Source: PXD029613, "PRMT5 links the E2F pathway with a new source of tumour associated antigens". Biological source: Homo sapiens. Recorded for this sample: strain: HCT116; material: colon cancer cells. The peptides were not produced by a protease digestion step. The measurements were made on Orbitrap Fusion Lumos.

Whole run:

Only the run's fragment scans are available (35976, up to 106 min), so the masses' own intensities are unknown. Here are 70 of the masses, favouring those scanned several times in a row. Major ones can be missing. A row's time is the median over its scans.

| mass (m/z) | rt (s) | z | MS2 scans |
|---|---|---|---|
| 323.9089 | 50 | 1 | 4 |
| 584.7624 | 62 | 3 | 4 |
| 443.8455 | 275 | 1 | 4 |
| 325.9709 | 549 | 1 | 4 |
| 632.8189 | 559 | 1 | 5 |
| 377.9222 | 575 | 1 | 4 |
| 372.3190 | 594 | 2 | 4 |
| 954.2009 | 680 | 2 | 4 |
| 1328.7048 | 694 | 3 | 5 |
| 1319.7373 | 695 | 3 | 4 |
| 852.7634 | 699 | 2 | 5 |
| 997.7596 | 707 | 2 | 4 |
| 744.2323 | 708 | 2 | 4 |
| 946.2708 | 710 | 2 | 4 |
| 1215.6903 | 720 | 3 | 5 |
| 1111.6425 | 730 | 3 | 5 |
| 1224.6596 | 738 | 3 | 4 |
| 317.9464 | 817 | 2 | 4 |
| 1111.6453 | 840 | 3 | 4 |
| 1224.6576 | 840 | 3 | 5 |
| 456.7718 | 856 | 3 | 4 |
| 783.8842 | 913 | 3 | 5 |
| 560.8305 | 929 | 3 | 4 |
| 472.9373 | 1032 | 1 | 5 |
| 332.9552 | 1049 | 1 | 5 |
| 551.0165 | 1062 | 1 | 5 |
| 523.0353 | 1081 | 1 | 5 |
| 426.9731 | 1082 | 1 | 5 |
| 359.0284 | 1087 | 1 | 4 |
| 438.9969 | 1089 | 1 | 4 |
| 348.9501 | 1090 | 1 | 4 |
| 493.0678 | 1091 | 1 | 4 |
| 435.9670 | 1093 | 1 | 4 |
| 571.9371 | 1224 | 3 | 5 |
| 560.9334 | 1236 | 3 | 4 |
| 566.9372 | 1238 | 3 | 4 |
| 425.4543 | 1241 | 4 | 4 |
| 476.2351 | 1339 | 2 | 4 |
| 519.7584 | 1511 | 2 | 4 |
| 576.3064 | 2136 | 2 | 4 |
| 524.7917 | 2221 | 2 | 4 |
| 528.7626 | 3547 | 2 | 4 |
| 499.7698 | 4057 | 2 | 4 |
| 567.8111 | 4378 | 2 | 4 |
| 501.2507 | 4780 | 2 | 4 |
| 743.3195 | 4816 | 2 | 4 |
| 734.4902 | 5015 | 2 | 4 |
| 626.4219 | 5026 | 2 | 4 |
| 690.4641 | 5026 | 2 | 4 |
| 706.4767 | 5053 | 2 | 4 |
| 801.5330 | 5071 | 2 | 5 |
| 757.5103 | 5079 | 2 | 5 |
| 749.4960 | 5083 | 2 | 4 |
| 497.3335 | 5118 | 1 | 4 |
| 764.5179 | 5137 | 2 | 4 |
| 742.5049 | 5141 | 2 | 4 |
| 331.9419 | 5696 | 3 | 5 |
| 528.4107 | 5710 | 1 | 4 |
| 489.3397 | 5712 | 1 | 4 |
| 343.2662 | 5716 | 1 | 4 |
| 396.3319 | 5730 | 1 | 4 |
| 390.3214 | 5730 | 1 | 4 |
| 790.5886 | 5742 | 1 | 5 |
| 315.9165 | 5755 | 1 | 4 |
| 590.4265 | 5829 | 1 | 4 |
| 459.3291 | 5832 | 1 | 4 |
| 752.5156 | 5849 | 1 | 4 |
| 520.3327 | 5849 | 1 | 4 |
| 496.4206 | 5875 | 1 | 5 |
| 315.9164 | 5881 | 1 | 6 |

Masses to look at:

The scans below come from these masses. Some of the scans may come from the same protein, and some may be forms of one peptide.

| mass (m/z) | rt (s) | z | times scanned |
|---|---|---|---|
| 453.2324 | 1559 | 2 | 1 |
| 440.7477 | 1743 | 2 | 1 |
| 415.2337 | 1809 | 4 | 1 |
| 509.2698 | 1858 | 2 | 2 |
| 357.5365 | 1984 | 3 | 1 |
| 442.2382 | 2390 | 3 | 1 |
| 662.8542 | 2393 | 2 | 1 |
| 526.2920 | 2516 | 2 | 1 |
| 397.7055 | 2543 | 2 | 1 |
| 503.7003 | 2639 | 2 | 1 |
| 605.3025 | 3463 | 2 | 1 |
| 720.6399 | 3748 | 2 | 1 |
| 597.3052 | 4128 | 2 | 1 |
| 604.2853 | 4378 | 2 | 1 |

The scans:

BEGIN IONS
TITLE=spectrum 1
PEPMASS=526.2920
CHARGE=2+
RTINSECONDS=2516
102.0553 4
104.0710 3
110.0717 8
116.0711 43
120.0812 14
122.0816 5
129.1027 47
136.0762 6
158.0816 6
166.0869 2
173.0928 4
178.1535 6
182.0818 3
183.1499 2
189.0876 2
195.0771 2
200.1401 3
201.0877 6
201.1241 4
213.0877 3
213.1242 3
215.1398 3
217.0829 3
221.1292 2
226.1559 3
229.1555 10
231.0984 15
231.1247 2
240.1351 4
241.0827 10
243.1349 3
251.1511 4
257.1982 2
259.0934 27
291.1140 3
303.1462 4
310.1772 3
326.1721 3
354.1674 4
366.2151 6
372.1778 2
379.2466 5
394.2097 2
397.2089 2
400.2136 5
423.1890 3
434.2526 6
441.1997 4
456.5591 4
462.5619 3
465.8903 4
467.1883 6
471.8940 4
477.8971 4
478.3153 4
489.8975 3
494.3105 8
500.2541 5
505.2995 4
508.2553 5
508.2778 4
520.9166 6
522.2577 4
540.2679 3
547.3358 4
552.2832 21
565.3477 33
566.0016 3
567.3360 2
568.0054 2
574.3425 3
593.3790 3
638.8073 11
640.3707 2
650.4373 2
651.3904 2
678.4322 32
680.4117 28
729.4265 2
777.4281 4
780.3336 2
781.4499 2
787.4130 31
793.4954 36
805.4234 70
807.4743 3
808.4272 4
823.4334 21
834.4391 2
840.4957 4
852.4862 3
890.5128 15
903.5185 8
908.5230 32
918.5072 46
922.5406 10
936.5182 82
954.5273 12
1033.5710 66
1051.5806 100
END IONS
Peak labels: y1+ +P at 116.0711 | y2+ +L at 229.1555 | y3+ +H at 366.2151 | y4+ +K at 494.3105 | y5+ +V at 593.3790 | y6+ +S at 680.4117 | y7+ +I at 793.4954 | y8+ +E at 922.5406 | b2+ +EE at 259.0934 | b3+ +I at 372.1778 | b7+ at 823.4334 | b8+ +L at 936.5182 | b2-H2O+ at 241.0827 | b3-H2O+ at 354.1674 | b4-H2O+ at 441.1997 | b5-H2O+ at 540.2679 | b7-H2O+ at 805.4234 | b8-H2O+ at 918.5072 | a1+ at 102.0553 | a2+ at 231.0984 | a8+ at 908.5230 | prec+ at 1051.5806 | internal-IS at 201.1241 | internal-EI-CO at 215.1398 | internal-EI at 243.1349 | internal-HL at 251.1511 | internal-KHL at 379.2466 | internal-VKHL at 478.3153 | imm H at 110.0717
Top hit: EEISVKHLP
Probability: 99%
Source protein: Heterogeneous nuclear ribonucleoprotein U-like protein 1 (HNRNPUL1, Q9BUJ2)
Probable second peptide in the scan: AEAYLGKTVT (2+, m/z 526.78): b2+ at 201.0877 | y5+ at 505.2995 | y7+ at 781.4499 | b8+ at 834.4391 | y8+ at 852.4862

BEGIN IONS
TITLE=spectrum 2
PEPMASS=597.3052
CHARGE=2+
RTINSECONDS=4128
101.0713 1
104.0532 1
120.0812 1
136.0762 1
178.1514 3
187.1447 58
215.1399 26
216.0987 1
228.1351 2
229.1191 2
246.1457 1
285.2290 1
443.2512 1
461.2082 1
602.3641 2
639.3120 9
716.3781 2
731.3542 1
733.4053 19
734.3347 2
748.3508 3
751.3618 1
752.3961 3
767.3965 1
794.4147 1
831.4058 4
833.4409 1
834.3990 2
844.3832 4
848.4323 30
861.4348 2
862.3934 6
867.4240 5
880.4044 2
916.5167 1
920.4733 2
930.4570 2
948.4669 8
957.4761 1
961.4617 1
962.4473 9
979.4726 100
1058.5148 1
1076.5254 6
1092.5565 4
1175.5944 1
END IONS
Peak labels: y2+ +QV at 246.1457 | y5+ +RLS at 602.3641 | y6+ +M at 733.4053 | y7+ +D at 848.4323 | y8+ +M at 979.4726 | y9+ +L at 1092.5565 | b2+ +TL at 215.1399 | b4+ +MD at 461.2082 | b6+ +MR at 748.3508 | b7+ +L at 861.4348 | b8+ +S at 948.4669 | b9+ +Q at 1076.5254 | y2-H2O+ at 228.1351 | y2-NH3+ at 229.1191 | y6-NH3+ at 716.3781 | y7-NH3+ at 831.4058 | y8-H2O+ at 961.4617 | y8-NH3+ at 962.4473 | b8-H2O+ at 930.4570 | b9-H2O+ at 1058.5148 | a2+ at 187.1447 | a7+ at 833.4409 | a8+ at 920.4733 | internal-SQ at 216.0987 | imm Q at 101.0713 | imm M at 104.0532
Top hit: TLMDMRLSQV
Probability: 99%
Source protein: Pre-mRNA-processing factor 6 (PRPF6, O94906)
Probable second peptide in the scan: TLIDLPGHESL (2+, m/z 597.82): b4+ at 443.2512 | y6+ at 639.3120 | y7+ at 752.3961 | y8+ at 867.4240

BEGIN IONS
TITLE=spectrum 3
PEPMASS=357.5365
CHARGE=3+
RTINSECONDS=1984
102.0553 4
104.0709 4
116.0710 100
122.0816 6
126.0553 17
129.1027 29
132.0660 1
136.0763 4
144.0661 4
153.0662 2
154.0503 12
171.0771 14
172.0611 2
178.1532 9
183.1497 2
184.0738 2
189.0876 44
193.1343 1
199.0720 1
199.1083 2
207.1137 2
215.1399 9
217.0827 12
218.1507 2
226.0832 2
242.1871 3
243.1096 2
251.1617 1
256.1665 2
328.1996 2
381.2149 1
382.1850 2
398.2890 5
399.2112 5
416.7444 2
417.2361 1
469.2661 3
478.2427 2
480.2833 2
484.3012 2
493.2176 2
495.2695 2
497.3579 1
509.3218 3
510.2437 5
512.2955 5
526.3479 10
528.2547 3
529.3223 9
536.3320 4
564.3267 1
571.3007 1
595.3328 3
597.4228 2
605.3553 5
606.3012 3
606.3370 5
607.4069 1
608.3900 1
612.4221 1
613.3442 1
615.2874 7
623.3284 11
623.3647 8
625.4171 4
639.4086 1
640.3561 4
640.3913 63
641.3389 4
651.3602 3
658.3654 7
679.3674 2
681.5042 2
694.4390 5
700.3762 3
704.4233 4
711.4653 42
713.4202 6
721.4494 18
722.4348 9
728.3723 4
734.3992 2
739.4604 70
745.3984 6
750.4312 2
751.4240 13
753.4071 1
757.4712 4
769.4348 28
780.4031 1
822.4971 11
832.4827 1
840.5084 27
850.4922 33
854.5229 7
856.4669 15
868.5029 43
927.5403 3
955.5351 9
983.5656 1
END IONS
Peak labels: y1+ +P at 116.0710 | y2+ +V at 215.1399 | y5+ +RLK at 612.4221 | y7+ +NQ at 854.5229 | y8+ +E at 983.5656 | b2+ +SE at 217.0827 | b5+ +NQR at 615.2874 | b6+ +L at 728.3723 | b7+ +K at 856.4669 | b8+ +V at 955.5351 | b2-H2O+ at 199.0720 | b8-H2O++ at 469.2661 | a2+ at 189.0876 | a6+ at 700.3762 | a8+ at 927.5403 | internal-RLK at 398.2890 | internal-NQR at 399.2112 | internal-RLKV at 497.3579 | internal-NQRL at 512.2955 | internal-QRLK at 526.3479 | internal-ENQR at 528.2547 | imm E at 102.0553
Top hit: SENQRLKVP
Probability: 99%
Source protein: Cyclic AMP-dependent transcription factor ATF-6 alpha (ATF6, P18850)

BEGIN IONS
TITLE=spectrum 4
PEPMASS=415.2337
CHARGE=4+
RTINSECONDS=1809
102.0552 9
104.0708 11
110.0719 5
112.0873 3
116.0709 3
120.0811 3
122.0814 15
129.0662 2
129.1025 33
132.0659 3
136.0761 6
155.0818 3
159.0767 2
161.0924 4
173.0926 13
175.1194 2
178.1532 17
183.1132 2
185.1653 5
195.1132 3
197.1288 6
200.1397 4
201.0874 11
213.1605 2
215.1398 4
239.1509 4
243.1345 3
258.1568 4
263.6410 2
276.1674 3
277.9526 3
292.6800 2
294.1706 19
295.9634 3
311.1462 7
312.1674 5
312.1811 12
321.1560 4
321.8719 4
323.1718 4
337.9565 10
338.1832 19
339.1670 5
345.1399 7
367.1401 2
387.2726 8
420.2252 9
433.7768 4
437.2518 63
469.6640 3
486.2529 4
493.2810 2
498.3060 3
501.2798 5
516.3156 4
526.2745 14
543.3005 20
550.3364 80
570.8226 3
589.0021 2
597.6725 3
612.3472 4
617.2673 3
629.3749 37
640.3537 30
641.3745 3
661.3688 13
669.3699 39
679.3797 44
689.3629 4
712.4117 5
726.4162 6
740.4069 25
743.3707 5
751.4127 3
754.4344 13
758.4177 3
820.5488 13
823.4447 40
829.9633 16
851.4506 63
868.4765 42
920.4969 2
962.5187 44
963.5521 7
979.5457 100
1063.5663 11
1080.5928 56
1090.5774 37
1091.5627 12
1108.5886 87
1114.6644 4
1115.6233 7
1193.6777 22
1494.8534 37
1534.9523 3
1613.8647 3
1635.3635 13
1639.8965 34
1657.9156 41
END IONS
Peak labels: y2+ +RY at 338.1832 | y3+ +V at 437.2518 | y4+ +I at 550.3364 | y5+ +E at 679.3797 | y9+ at 1115.6233 | y12++ +TER at 751.4127 | y12+++ at 501.2798 | b2+ +RT at 258.1568 | b4+ +ER at 543.3005 | b5+ +P at 640.3537 | b7+ +PN at 851.4506 | b8+ +K at 979.5457 | b9+ +E at 1108.5886 | y2-NH3+ at 321.1560 | y3-NH3+ at 420.2252 | y5-H2O+ at 661.3688 | b4-NH3+ at 526.2745 | b4-NH3++ at 263.6410 | b5-NH3++ at 312.1674 | b8-NH3+ at 962.5187 | b9-H2O+ at 1090.5774 | b9-NH3+ at 1091.5627 | a9+ at 1080.5928 | prec+ at 1657.9156 | internal-IV-CO at 185.1653 | internal-PP at 195.1132 | internal-IV at 213.1605 | internal-EI-CO at 215.1398 | internal-EI at 243.1345 | internal-EIVR at 498.3060 | imm E at 102.0552 | imm R-NH3 at 112.0873 | imm Y at 136.0761
Top hit: RTERPPNKEIVRY
Probability: 99%
Source protein: Tyrosine-protein kinase BAZ1B (BAZ1B, Q9UIG0)

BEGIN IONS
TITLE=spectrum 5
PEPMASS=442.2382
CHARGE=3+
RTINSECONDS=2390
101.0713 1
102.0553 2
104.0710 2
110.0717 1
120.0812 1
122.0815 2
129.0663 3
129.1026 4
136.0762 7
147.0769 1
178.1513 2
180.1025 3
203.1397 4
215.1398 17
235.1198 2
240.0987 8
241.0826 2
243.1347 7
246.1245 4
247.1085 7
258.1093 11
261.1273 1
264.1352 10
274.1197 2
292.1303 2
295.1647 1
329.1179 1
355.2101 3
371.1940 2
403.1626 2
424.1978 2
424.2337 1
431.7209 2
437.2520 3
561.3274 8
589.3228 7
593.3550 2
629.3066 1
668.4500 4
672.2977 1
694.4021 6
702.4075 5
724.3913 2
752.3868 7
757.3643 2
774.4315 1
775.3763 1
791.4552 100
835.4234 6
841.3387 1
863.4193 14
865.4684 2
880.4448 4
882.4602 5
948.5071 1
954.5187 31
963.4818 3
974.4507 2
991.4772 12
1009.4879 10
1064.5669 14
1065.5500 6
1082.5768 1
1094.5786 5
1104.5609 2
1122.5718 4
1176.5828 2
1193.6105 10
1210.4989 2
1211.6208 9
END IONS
Peak labels: y2+ +IA at 203.1397 | y4+ +PH at 437.2520 | y5+ +R at 593.3550 | y6+ +T at 694.4021 | y7+ +P at 791.4552 | y8+ +Y at 954.5187 | y9+ +Q at 1082.5768 | y10+ +E at 1211.6208 | b2+ +LE at 243.1347 | b3+ +Q at 371.1940 | b9+ at 1122.5718 | y7-NH3+ at 774.4315 | y9-H2O+ at 1064.5669 | y9-NH3+ at 1065.5500 | y10-H2O+ at 1193.6105 | b9-H2O+ at 1104.5609 | a2+ at 215.1398 | a9+ at 1094.5786 | internal-PH at 235.1198 | internal-EQ-H2O at 240.0987 | internal-EQ at 258.1093 | internal-QY-CO at 264.1352 | internal-QY at 292.1303 | internal-PTR at 355.2101 | internal-PTRPH at 589.3228 | internal-PTRPHI at 702.4075 | imm Q at 101.0713 | imm E at 102.0553 | imm H at 110.0717 | imm Y at 136.0762
Top hit: LEQYPTRPHIA
Probability: 99%
Source protein: rRNA N(6)-adenosine-methyltransferase METTL5 (METTL5, Q9NRN9)

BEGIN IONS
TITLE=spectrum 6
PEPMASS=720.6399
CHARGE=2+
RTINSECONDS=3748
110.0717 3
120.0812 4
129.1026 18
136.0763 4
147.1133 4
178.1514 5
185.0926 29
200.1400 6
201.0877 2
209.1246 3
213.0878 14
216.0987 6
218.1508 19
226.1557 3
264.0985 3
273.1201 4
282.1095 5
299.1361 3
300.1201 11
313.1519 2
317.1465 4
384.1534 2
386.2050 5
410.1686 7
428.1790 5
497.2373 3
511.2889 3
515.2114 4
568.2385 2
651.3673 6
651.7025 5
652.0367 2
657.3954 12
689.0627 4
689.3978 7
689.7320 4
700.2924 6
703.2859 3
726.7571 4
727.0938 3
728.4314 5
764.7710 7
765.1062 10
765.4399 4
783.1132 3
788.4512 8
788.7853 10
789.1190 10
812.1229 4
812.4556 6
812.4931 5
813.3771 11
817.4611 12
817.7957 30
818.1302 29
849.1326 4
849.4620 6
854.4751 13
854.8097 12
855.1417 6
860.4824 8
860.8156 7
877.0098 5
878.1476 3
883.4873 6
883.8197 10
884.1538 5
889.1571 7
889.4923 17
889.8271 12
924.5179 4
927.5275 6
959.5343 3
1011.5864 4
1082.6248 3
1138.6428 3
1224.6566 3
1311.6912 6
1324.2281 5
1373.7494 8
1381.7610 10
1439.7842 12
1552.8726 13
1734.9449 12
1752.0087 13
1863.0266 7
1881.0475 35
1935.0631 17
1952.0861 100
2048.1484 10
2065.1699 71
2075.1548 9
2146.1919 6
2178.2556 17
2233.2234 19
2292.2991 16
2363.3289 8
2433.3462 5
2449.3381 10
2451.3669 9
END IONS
Peak labels: no assignments
Top hit: not identified

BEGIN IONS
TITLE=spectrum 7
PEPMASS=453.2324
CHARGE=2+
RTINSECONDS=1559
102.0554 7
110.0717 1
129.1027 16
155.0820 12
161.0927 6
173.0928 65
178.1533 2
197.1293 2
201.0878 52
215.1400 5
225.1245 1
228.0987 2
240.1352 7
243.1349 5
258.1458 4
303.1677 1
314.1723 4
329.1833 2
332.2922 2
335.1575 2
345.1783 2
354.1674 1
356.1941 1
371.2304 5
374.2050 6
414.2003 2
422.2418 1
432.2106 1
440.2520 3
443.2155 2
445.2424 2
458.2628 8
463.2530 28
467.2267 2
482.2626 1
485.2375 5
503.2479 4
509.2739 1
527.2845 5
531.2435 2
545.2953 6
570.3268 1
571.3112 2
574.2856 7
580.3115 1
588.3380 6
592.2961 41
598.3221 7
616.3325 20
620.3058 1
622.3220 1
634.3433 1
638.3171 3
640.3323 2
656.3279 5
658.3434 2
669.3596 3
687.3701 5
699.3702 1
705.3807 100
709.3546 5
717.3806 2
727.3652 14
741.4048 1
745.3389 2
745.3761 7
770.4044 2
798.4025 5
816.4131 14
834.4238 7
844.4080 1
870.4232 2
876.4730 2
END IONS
Peak labels: y2+ +AA at 161.0927 | y4+ +SS at 335.1575 | y5+ +K at 463.2530 | y6+ +E at 592.2961 | y7+ +L at 705.3807 | y8+ +E at 834.4238 | b2+ +AE at 201.0878 | b3+ +L at 314.1723 | b4+ +E at 443.2155 | b5+ +K at 571.3112 | b6+ +S at 658.3434 | b7+ +S at 745.3761 | b8+ +A at 816.4131 | y5-H2O+ at 445.2424 | y6-H2O+ at 574.2856 | y7-H2O+ at 687.3701 | b6-H2O+ at 640.3323 | b7-H2O+ at 727.3652 | b8-H2O+ at 798.4025 | a2+ at 173.0928 | a7+ at 717.3806 | internal-EL-CO at 215.1400 | internal-EL-H2O at 225.1245 | internal-EK-H2O at 240.1352 | internal-EL at 243.1349 | internal-EK at 258.1458 | internal-KSS at 303.1677 | internal-EKS at 345.1783 | internal-LEK at 371.2304 | internal-KSSA at 374.2050 | internal-EKSS at 432.2106 | internal-LEKS at 458.2628 | imm E at 102.0554
Top hit: AELEKSSAA
Probability: 99%
Source protein: Hyaluronan mediated motility receptor (HMMR, O75330)

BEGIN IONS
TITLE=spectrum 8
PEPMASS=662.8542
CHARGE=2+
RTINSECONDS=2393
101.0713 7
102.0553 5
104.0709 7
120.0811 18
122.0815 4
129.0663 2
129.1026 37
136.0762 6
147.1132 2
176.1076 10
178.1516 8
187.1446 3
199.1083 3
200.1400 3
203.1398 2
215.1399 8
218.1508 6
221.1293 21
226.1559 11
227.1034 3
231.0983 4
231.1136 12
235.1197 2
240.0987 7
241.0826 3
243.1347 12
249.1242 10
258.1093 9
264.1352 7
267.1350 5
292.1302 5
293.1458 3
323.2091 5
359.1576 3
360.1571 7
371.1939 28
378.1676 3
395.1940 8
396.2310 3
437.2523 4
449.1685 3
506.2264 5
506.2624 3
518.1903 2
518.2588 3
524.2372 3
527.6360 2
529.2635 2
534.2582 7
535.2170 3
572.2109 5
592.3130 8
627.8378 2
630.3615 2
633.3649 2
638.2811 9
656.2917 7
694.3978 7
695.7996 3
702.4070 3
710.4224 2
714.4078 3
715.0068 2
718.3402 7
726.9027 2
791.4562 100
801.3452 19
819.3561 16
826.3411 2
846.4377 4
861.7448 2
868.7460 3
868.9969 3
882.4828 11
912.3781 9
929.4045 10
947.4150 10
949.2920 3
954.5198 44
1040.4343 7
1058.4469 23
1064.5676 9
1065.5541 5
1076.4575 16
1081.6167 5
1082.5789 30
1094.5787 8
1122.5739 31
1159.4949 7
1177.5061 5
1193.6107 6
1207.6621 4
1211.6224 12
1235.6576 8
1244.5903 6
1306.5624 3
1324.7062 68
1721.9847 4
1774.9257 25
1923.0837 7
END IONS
Same neutral mass as scan 5, at another charge and at about the same time. Shared peaks include that scan's b9+, y2+, y4+, y6+, y7+, y8+, y9+ and y10+.
Peak labels: y2+ +IA at 203.1398 | y4+ +PH at 437.2523 | y6+ +TR at 694.3978 | y7+ +P at 791.4562 | y7++ at 396.2310 | y8+ +Y at 954.5198 | y9+ +Q at 1082.5789 | y10+ +E at 1211.6224 | b2+ +LE at 243.1347 | b3+ +Q at 371.1939 | b4+ +Y at 534.2582 | b9+ at 1122.5739 | b10+ +I at 1235.6576 | y9-H2O+ at 1064.5676 | y9-NH3+ at 1065.5541 | y10-H2O+ at 1193.6107 | a2+ at 215.1399 | a4+ at 506.2624 | a9+ at 1094.5787 | a10+ at 1207.6621 | prec+ at 1324.7062 | internal-PTRPHI at 702.4070 | imm Q at 101.0713 | imm E at 102.0553 | imm Y at 136.0762
Top hit: LEQYPTRPHIA
Probability: 99%
Source protein: rRNA N(6)-adenosine-methyltransferase METTL5 (METTL5, Q9NRN9)

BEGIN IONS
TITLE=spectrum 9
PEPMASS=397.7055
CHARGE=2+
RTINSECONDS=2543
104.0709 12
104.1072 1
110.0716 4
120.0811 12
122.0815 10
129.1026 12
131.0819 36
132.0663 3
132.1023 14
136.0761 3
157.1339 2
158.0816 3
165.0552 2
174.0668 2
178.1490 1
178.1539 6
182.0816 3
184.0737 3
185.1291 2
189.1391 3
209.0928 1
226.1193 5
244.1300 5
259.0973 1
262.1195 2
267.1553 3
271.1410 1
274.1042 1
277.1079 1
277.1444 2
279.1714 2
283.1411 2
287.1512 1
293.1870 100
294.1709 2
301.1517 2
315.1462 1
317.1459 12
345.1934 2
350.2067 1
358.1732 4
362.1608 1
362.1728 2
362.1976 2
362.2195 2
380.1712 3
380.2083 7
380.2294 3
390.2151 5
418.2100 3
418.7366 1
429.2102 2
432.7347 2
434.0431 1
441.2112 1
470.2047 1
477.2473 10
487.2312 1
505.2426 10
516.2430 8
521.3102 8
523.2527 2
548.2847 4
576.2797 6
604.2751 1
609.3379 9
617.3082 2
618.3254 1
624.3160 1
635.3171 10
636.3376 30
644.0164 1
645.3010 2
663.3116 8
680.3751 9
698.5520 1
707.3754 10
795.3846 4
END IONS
Peak labels: y1+ +L at 132.1023 | y2+ +F at 279.1714 | y5+ +KGG at 521.3102 | y6+ +D at 636.3376 | y7+ +A at 707.3754 | b3+ +SAD at 274.1042 | b6+ +KGG at 516.2430 | b7+ +F at 663.3116 | y6-H2O+ at 618.3254 | b5-H2O+ at 441.2112 | b7-H2O+ at 645.3010 | a2+ at 131.0819 | a7+ at 635.3171 | internal-GGF at 262.1195 | internal-DKG at 301.1517 | internal-DKGG at 358.1732 | internal-KGGF at 390.2151 | imm F at 120.0811
Top hit: SADKGGFL
Probability: 99%
Source protein: Tyrosine-protein kinase BAZ1B (BAZ1B, Q9UIG0)

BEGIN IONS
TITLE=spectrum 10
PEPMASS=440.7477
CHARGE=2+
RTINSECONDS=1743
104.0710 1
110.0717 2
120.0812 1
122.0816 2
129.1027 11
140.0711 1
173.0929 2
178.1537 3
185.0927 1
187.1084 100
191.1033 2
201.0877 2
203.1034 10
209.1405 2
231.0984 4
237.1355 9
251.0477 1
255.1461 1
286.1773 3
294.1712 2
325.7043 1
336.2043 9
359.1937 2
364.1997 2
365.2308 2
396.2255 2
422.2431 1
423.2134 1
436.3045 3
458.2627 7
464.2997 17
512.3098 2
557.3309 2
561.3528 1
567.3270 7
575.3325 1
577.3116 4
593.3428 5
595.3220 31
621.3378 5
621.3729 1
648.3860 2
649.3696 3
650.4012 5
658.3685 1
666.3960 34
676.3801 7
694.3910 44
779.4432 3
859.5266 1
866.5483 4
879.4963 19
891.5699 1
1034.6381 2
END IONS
Peak labels: y2+ +PA at 187.1084 | y3+ +V at 286.1773 | y6+ +KVH at 650.4012 | y6++ at 325.7043 | y7+ +E at 779.4432 | b2+ +TE at 231.0984 | b3+ +K at 359.1937 | b4+ +V at 458.2627 | b5+ +H at 595.3220 | b6+ +V at 694.3910 | b7++ +P at 396.2255 | b5-H2O+ at 577.3116 | b6-H2O+ at 676.3801 | a2+ at 203.1034 | a5+ at 567.3270 | a6+ at 666.3960 | internal-VH-CO at 209.1405 | internal-VH at 237.1355 | internal-VHV at 336.2043 | internal-KVH at 365.2308 | internal-KVHV at 464.2997 | imm H at 110.0717
Top hit: TEKVHVPA
Probability: 99%
Source protein: Proliferation marker protein Ki-67 (MKI67, P46013)

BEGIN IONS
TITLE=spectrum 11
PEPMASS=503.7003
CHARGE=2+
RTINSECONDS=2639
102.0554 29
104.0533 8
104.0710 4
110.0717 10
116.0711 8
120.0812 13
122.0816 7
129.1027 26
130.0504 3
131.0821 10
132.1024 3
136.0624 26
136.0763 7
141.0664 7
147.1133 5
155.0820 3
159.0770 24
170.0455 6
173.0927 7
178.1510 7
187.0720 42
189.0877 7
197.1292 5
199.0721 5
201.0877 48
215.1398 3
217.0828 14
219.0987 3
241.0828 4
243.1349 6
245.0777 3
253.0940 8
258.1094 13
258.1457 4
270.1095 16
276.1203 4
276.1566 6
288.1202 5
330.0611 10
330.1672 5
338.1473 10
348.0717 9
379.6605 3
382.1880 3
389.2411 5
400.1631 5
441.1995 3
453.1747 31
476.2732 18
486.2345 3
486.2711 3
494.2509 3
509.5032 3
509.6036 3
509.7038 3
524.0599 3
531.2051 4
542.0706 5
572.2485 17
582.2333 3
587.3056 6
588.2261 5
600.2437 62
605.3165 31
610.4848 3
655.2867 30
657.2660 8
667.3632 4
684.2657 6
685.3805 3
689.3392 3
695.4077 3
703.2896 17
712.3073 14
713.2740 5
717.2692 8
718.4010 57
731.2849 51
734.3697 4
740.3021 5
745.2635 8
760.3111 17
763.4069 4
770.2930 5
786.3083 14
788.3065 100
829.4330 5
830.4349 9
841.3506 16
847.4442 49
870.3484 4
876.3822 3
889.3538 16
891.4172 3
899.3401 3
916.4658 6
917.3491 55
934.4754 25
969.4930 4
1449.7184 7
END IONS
Peak labels: y2+ +EA at 219.0987 | y3+ +G at 276.1203 | b2+ +AE at 201.0877 | b3+ +H at 338.1473 | b4+ +D at 453.1747 | b5+ +F at 600.2437 | b6+ +M at 731.2849 | b7+ +G at 788.3065 | b8+ +E at 917.3491 | y3-H2O+ at 258.1094 | b5-H2O+ at 582.2333 | b6-H2O+ at 713.2740 | b7-H2O+ at 770.2930 | b8-H2O+ at 899.3401 | a2+ at 173.0927 | a5+ at 572.2485 | a6+ at 703.2896 | a7+ at 760.3111 | a8+ at 889.3538 | internal-HDF at 400.1631 | internal-HDFM at 531.2051 | imm E at 102.0554 | imm M at 104.0533 | imm H at 110.0717 | imm F at 120.0812
Top hit: AEHDFMGEA
Probability: 99%
Source protein: Calmodulin-regulated spectrin-associated protein 1 (CAMSAP1, Q5T5Y3)

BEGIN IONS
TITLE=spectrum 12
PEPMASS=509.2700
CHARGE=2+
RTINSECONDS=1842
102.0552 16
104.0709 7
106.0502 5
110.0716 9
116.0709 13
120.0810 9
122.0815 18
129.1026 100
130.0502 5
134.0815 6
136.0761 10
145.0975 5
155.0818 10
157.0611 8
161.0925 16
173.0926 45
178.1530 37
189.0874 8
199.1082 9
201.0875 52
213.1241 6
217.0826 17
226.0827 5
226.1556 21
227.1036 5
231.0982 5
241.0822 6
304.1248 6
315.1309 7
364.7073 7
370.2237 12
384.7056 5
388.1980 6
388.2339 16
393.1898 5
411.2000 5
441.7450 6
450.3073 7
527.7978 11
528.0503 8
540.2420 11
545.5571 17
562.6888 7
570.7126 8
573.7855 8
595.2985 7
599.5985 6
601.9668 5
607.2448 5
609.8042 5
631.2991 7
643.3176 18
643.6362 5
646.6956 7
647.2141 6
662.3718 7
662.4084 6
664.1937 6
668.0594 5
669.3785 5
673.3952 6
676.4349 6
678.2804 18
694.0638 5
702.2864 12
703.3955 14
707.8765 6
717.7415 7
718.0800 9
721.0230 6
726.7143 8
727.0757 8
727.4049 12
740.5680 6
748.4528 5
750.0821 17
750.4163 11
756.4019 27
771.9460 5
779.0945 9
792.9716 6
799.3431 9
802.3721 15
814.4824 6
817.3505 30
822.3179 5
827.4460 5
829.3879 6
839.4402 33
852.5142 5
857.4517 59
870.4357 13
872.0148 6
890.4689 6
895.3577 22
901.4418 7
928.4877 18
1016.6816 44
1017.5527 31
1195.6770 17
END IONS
Peak labels: no assignments
Top hit: not identified

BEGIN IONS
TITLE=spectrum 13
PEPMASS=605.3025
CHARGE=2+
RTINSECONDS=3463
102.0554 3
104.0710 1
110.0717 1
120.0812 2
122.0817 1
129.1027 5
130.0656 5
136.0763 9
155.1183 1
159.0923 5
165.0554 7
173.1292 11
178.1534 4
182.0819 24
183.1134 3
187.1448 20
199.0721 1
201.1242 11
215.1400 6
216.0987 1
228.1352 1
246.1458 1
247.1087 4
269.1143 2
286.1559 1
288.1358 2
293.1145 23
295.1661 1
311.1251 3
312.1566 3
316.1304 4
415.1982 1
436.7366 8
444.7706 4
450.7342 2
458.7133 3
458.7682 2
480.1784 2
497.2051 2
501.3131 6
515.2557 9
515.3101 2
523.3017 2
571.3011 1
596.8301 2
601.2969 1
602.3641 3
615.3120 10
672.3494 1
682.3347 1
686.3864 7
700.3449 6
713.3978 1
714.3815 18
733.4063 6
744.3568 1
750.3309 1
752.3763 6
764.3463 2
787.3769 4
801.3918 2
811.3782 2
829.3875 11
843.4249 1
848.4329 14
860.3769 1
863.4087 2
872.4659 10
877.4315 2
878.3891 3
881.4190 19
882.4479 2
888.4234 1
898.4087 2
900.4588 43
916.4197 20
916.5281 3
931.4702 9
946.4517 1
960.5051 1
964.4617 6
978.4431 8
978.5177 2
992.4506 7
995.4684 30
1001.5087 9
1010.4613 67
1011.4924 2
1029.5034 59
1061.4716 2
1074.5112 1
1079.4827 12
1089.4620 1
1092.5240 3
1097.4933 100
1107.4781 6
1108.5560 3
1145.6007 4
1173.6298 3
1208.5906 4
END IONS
Relative to scan 2, this peptide measures about 15.99 Da heavier. Shared peaks include scan 2's b2+, y2+, y5+, y6+ and y7+. Moved by the same mass: scan 2's b6+ to 764.3463, b7+ to 877.4315, b8+ to 964.4617, b9+ to 1092.5240, y8+ to 995.4684.
Peak labels: y2+ +QV at 246.1458 | y5+ +RLS at 602.3641 | y6+ +M at 733.4063 | y7+ +D at 848.4329 | y8+ +M[Oxidation] at 995.4684 | y9+ +L at 1108.5560 | b2+ +TL at 215.1400 | b6+ at 764.3463 | b7+ +L at 877.4315 | b8+ +S at 964.4617 | b9+ +Q at 1092.5240 | y2-H2O+ at 228.1352 | y8-CH4SO+ at 931.4702 | y8-NH3+ at 978.4431 | b6-CH4SO+ at 700.3449 | b8-H2O+ at 946.4517 | b9-H2O+ at 1074.5112 | a2+ at 187.1448
Top hit: TLM[Oxidation]DMRLSQV
Probability: 90%
Source protein: Pre-mRNA-processing factor 6 (PRPF6, O94906)
Probable second peptide in the scan: LSEERVWEY (2+, m/z 605.79): y1+ at 182.0819 | b2+ at 201.1242 | y2+ at 311.1251 | y3+ at 497.2051 | b5+ at 615.3120 | b6+ at 714.3815 | y5+ at 752.3763 | y6+ at 881.4190 | b7+ at 900.4588 | y7+ at 1010.4613 | b8+ at 1029.5034 | y8+ at 1097.4933

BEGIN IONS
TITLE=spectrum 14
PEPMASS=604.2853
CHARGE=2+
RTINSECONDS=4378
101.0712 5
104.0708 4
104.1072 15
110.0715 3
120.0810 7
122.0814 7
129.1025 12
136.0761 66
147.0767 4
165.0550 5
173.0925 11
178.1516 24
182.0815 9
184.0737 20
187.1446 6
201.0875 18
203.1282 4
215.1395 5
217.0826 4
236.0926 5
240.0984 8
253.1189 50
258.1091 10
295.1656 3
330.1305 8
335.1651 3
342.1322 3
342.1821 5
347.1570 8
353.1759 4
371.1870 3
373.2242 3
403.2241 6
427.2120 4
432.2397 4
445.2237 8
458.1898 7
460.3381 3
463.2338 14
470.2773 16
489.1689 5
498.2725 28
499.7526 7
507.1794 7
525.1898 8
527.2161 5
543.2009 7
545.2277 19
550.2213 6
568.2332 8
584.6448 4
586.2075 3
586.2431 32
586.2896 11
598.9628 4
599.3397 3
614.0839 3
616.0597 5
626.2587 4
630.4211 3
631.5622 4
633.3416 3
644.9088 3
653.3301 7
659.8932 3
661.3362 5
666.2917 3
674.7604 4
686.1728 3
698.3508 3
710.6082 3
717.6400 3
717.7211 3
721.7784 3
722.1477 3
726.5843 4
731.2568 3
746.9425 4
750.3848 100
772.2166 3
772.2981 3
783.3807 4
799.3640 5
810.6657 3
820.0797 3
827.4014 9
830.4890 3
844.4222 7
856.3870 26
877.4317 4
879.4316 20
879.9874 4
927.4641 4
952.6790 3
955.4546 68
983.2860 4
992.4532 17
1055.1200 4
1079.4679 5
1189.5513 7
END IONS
Peak labels: y2+ +YA at 253.1189 | y6+ at 653.3301 | y7+ +P at 750.3848 | b2+ +AE at 201.0875 | b3+ +E at 330.1305 | b4+ +Q at 458.1898 | b7+ +PPF at 799.3640 | b8+ +G at 856.3870 | b9+ +V at 955.4546 | a2+ at 173.0925 | a9+ at 927.4641 | internal-PPF at 342.1821 | internal-PPFGV at 498.2725 | internal-PPFGVY at 661.3362 | imm Q at 101.0712 | imm F at 120.0810 | imm Y at 136.0761
Top hit: AEEQPPFGVYA
Probability: 99%
Source protein: Anaphase-promoting complex subunit 2 (ANAPC2, Q9UJX6)

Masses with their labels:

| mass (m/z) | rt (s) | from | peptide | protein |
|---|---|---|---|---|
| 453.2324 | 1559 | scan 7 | AELEKSSAA | HMMR |
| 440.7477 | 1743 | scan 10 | TEKVHVPA | MKI67 |
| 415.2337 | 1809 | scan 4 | RTERPPNKEIVRY | BAZ1B |
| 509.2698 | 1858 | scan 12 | not assigned | - |
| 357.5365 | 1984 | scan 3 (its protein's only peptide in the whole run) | SENQRLKVP | ATF6 (rests on one peptide) |
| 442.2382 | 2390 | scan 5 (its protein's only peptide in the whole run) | LEQYPTRPHIA | METTL5 (rests on one peptide) |
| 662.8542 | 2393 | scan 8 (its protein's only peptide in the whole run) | LEQYPTRPHIA | METTL5 (rests on one peptide) |
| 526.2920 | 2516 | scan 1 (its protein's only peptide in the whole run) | EEISVKHLP | HNRNPUL1 (rests on one peptide) |
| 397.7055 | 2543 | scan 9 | SADKGGFL | BAZ1B |
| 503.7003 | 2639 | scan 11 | AEHDFMGEA | CAMSAP1 |
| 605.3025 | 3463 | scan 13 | TLM[Oxidation]DMRLSQV | PRPF6 |
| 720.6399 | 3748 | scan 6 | not assigned | - |
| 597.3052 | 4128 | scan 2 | TLMDMRLSQV | PRPF6 |
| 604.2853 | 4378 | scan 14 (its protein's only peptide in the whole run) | AEEQPPFGVYA | ANAPC2 (rests on one peptide) |

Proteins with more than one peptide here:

- Scans 4 and 9: 2 peptides of Tyrosine-protein kinase BAZ1B (BAZ1B, Q9UIG0). These scans cover residues 243-255 and 642-649 of its 1483 residues.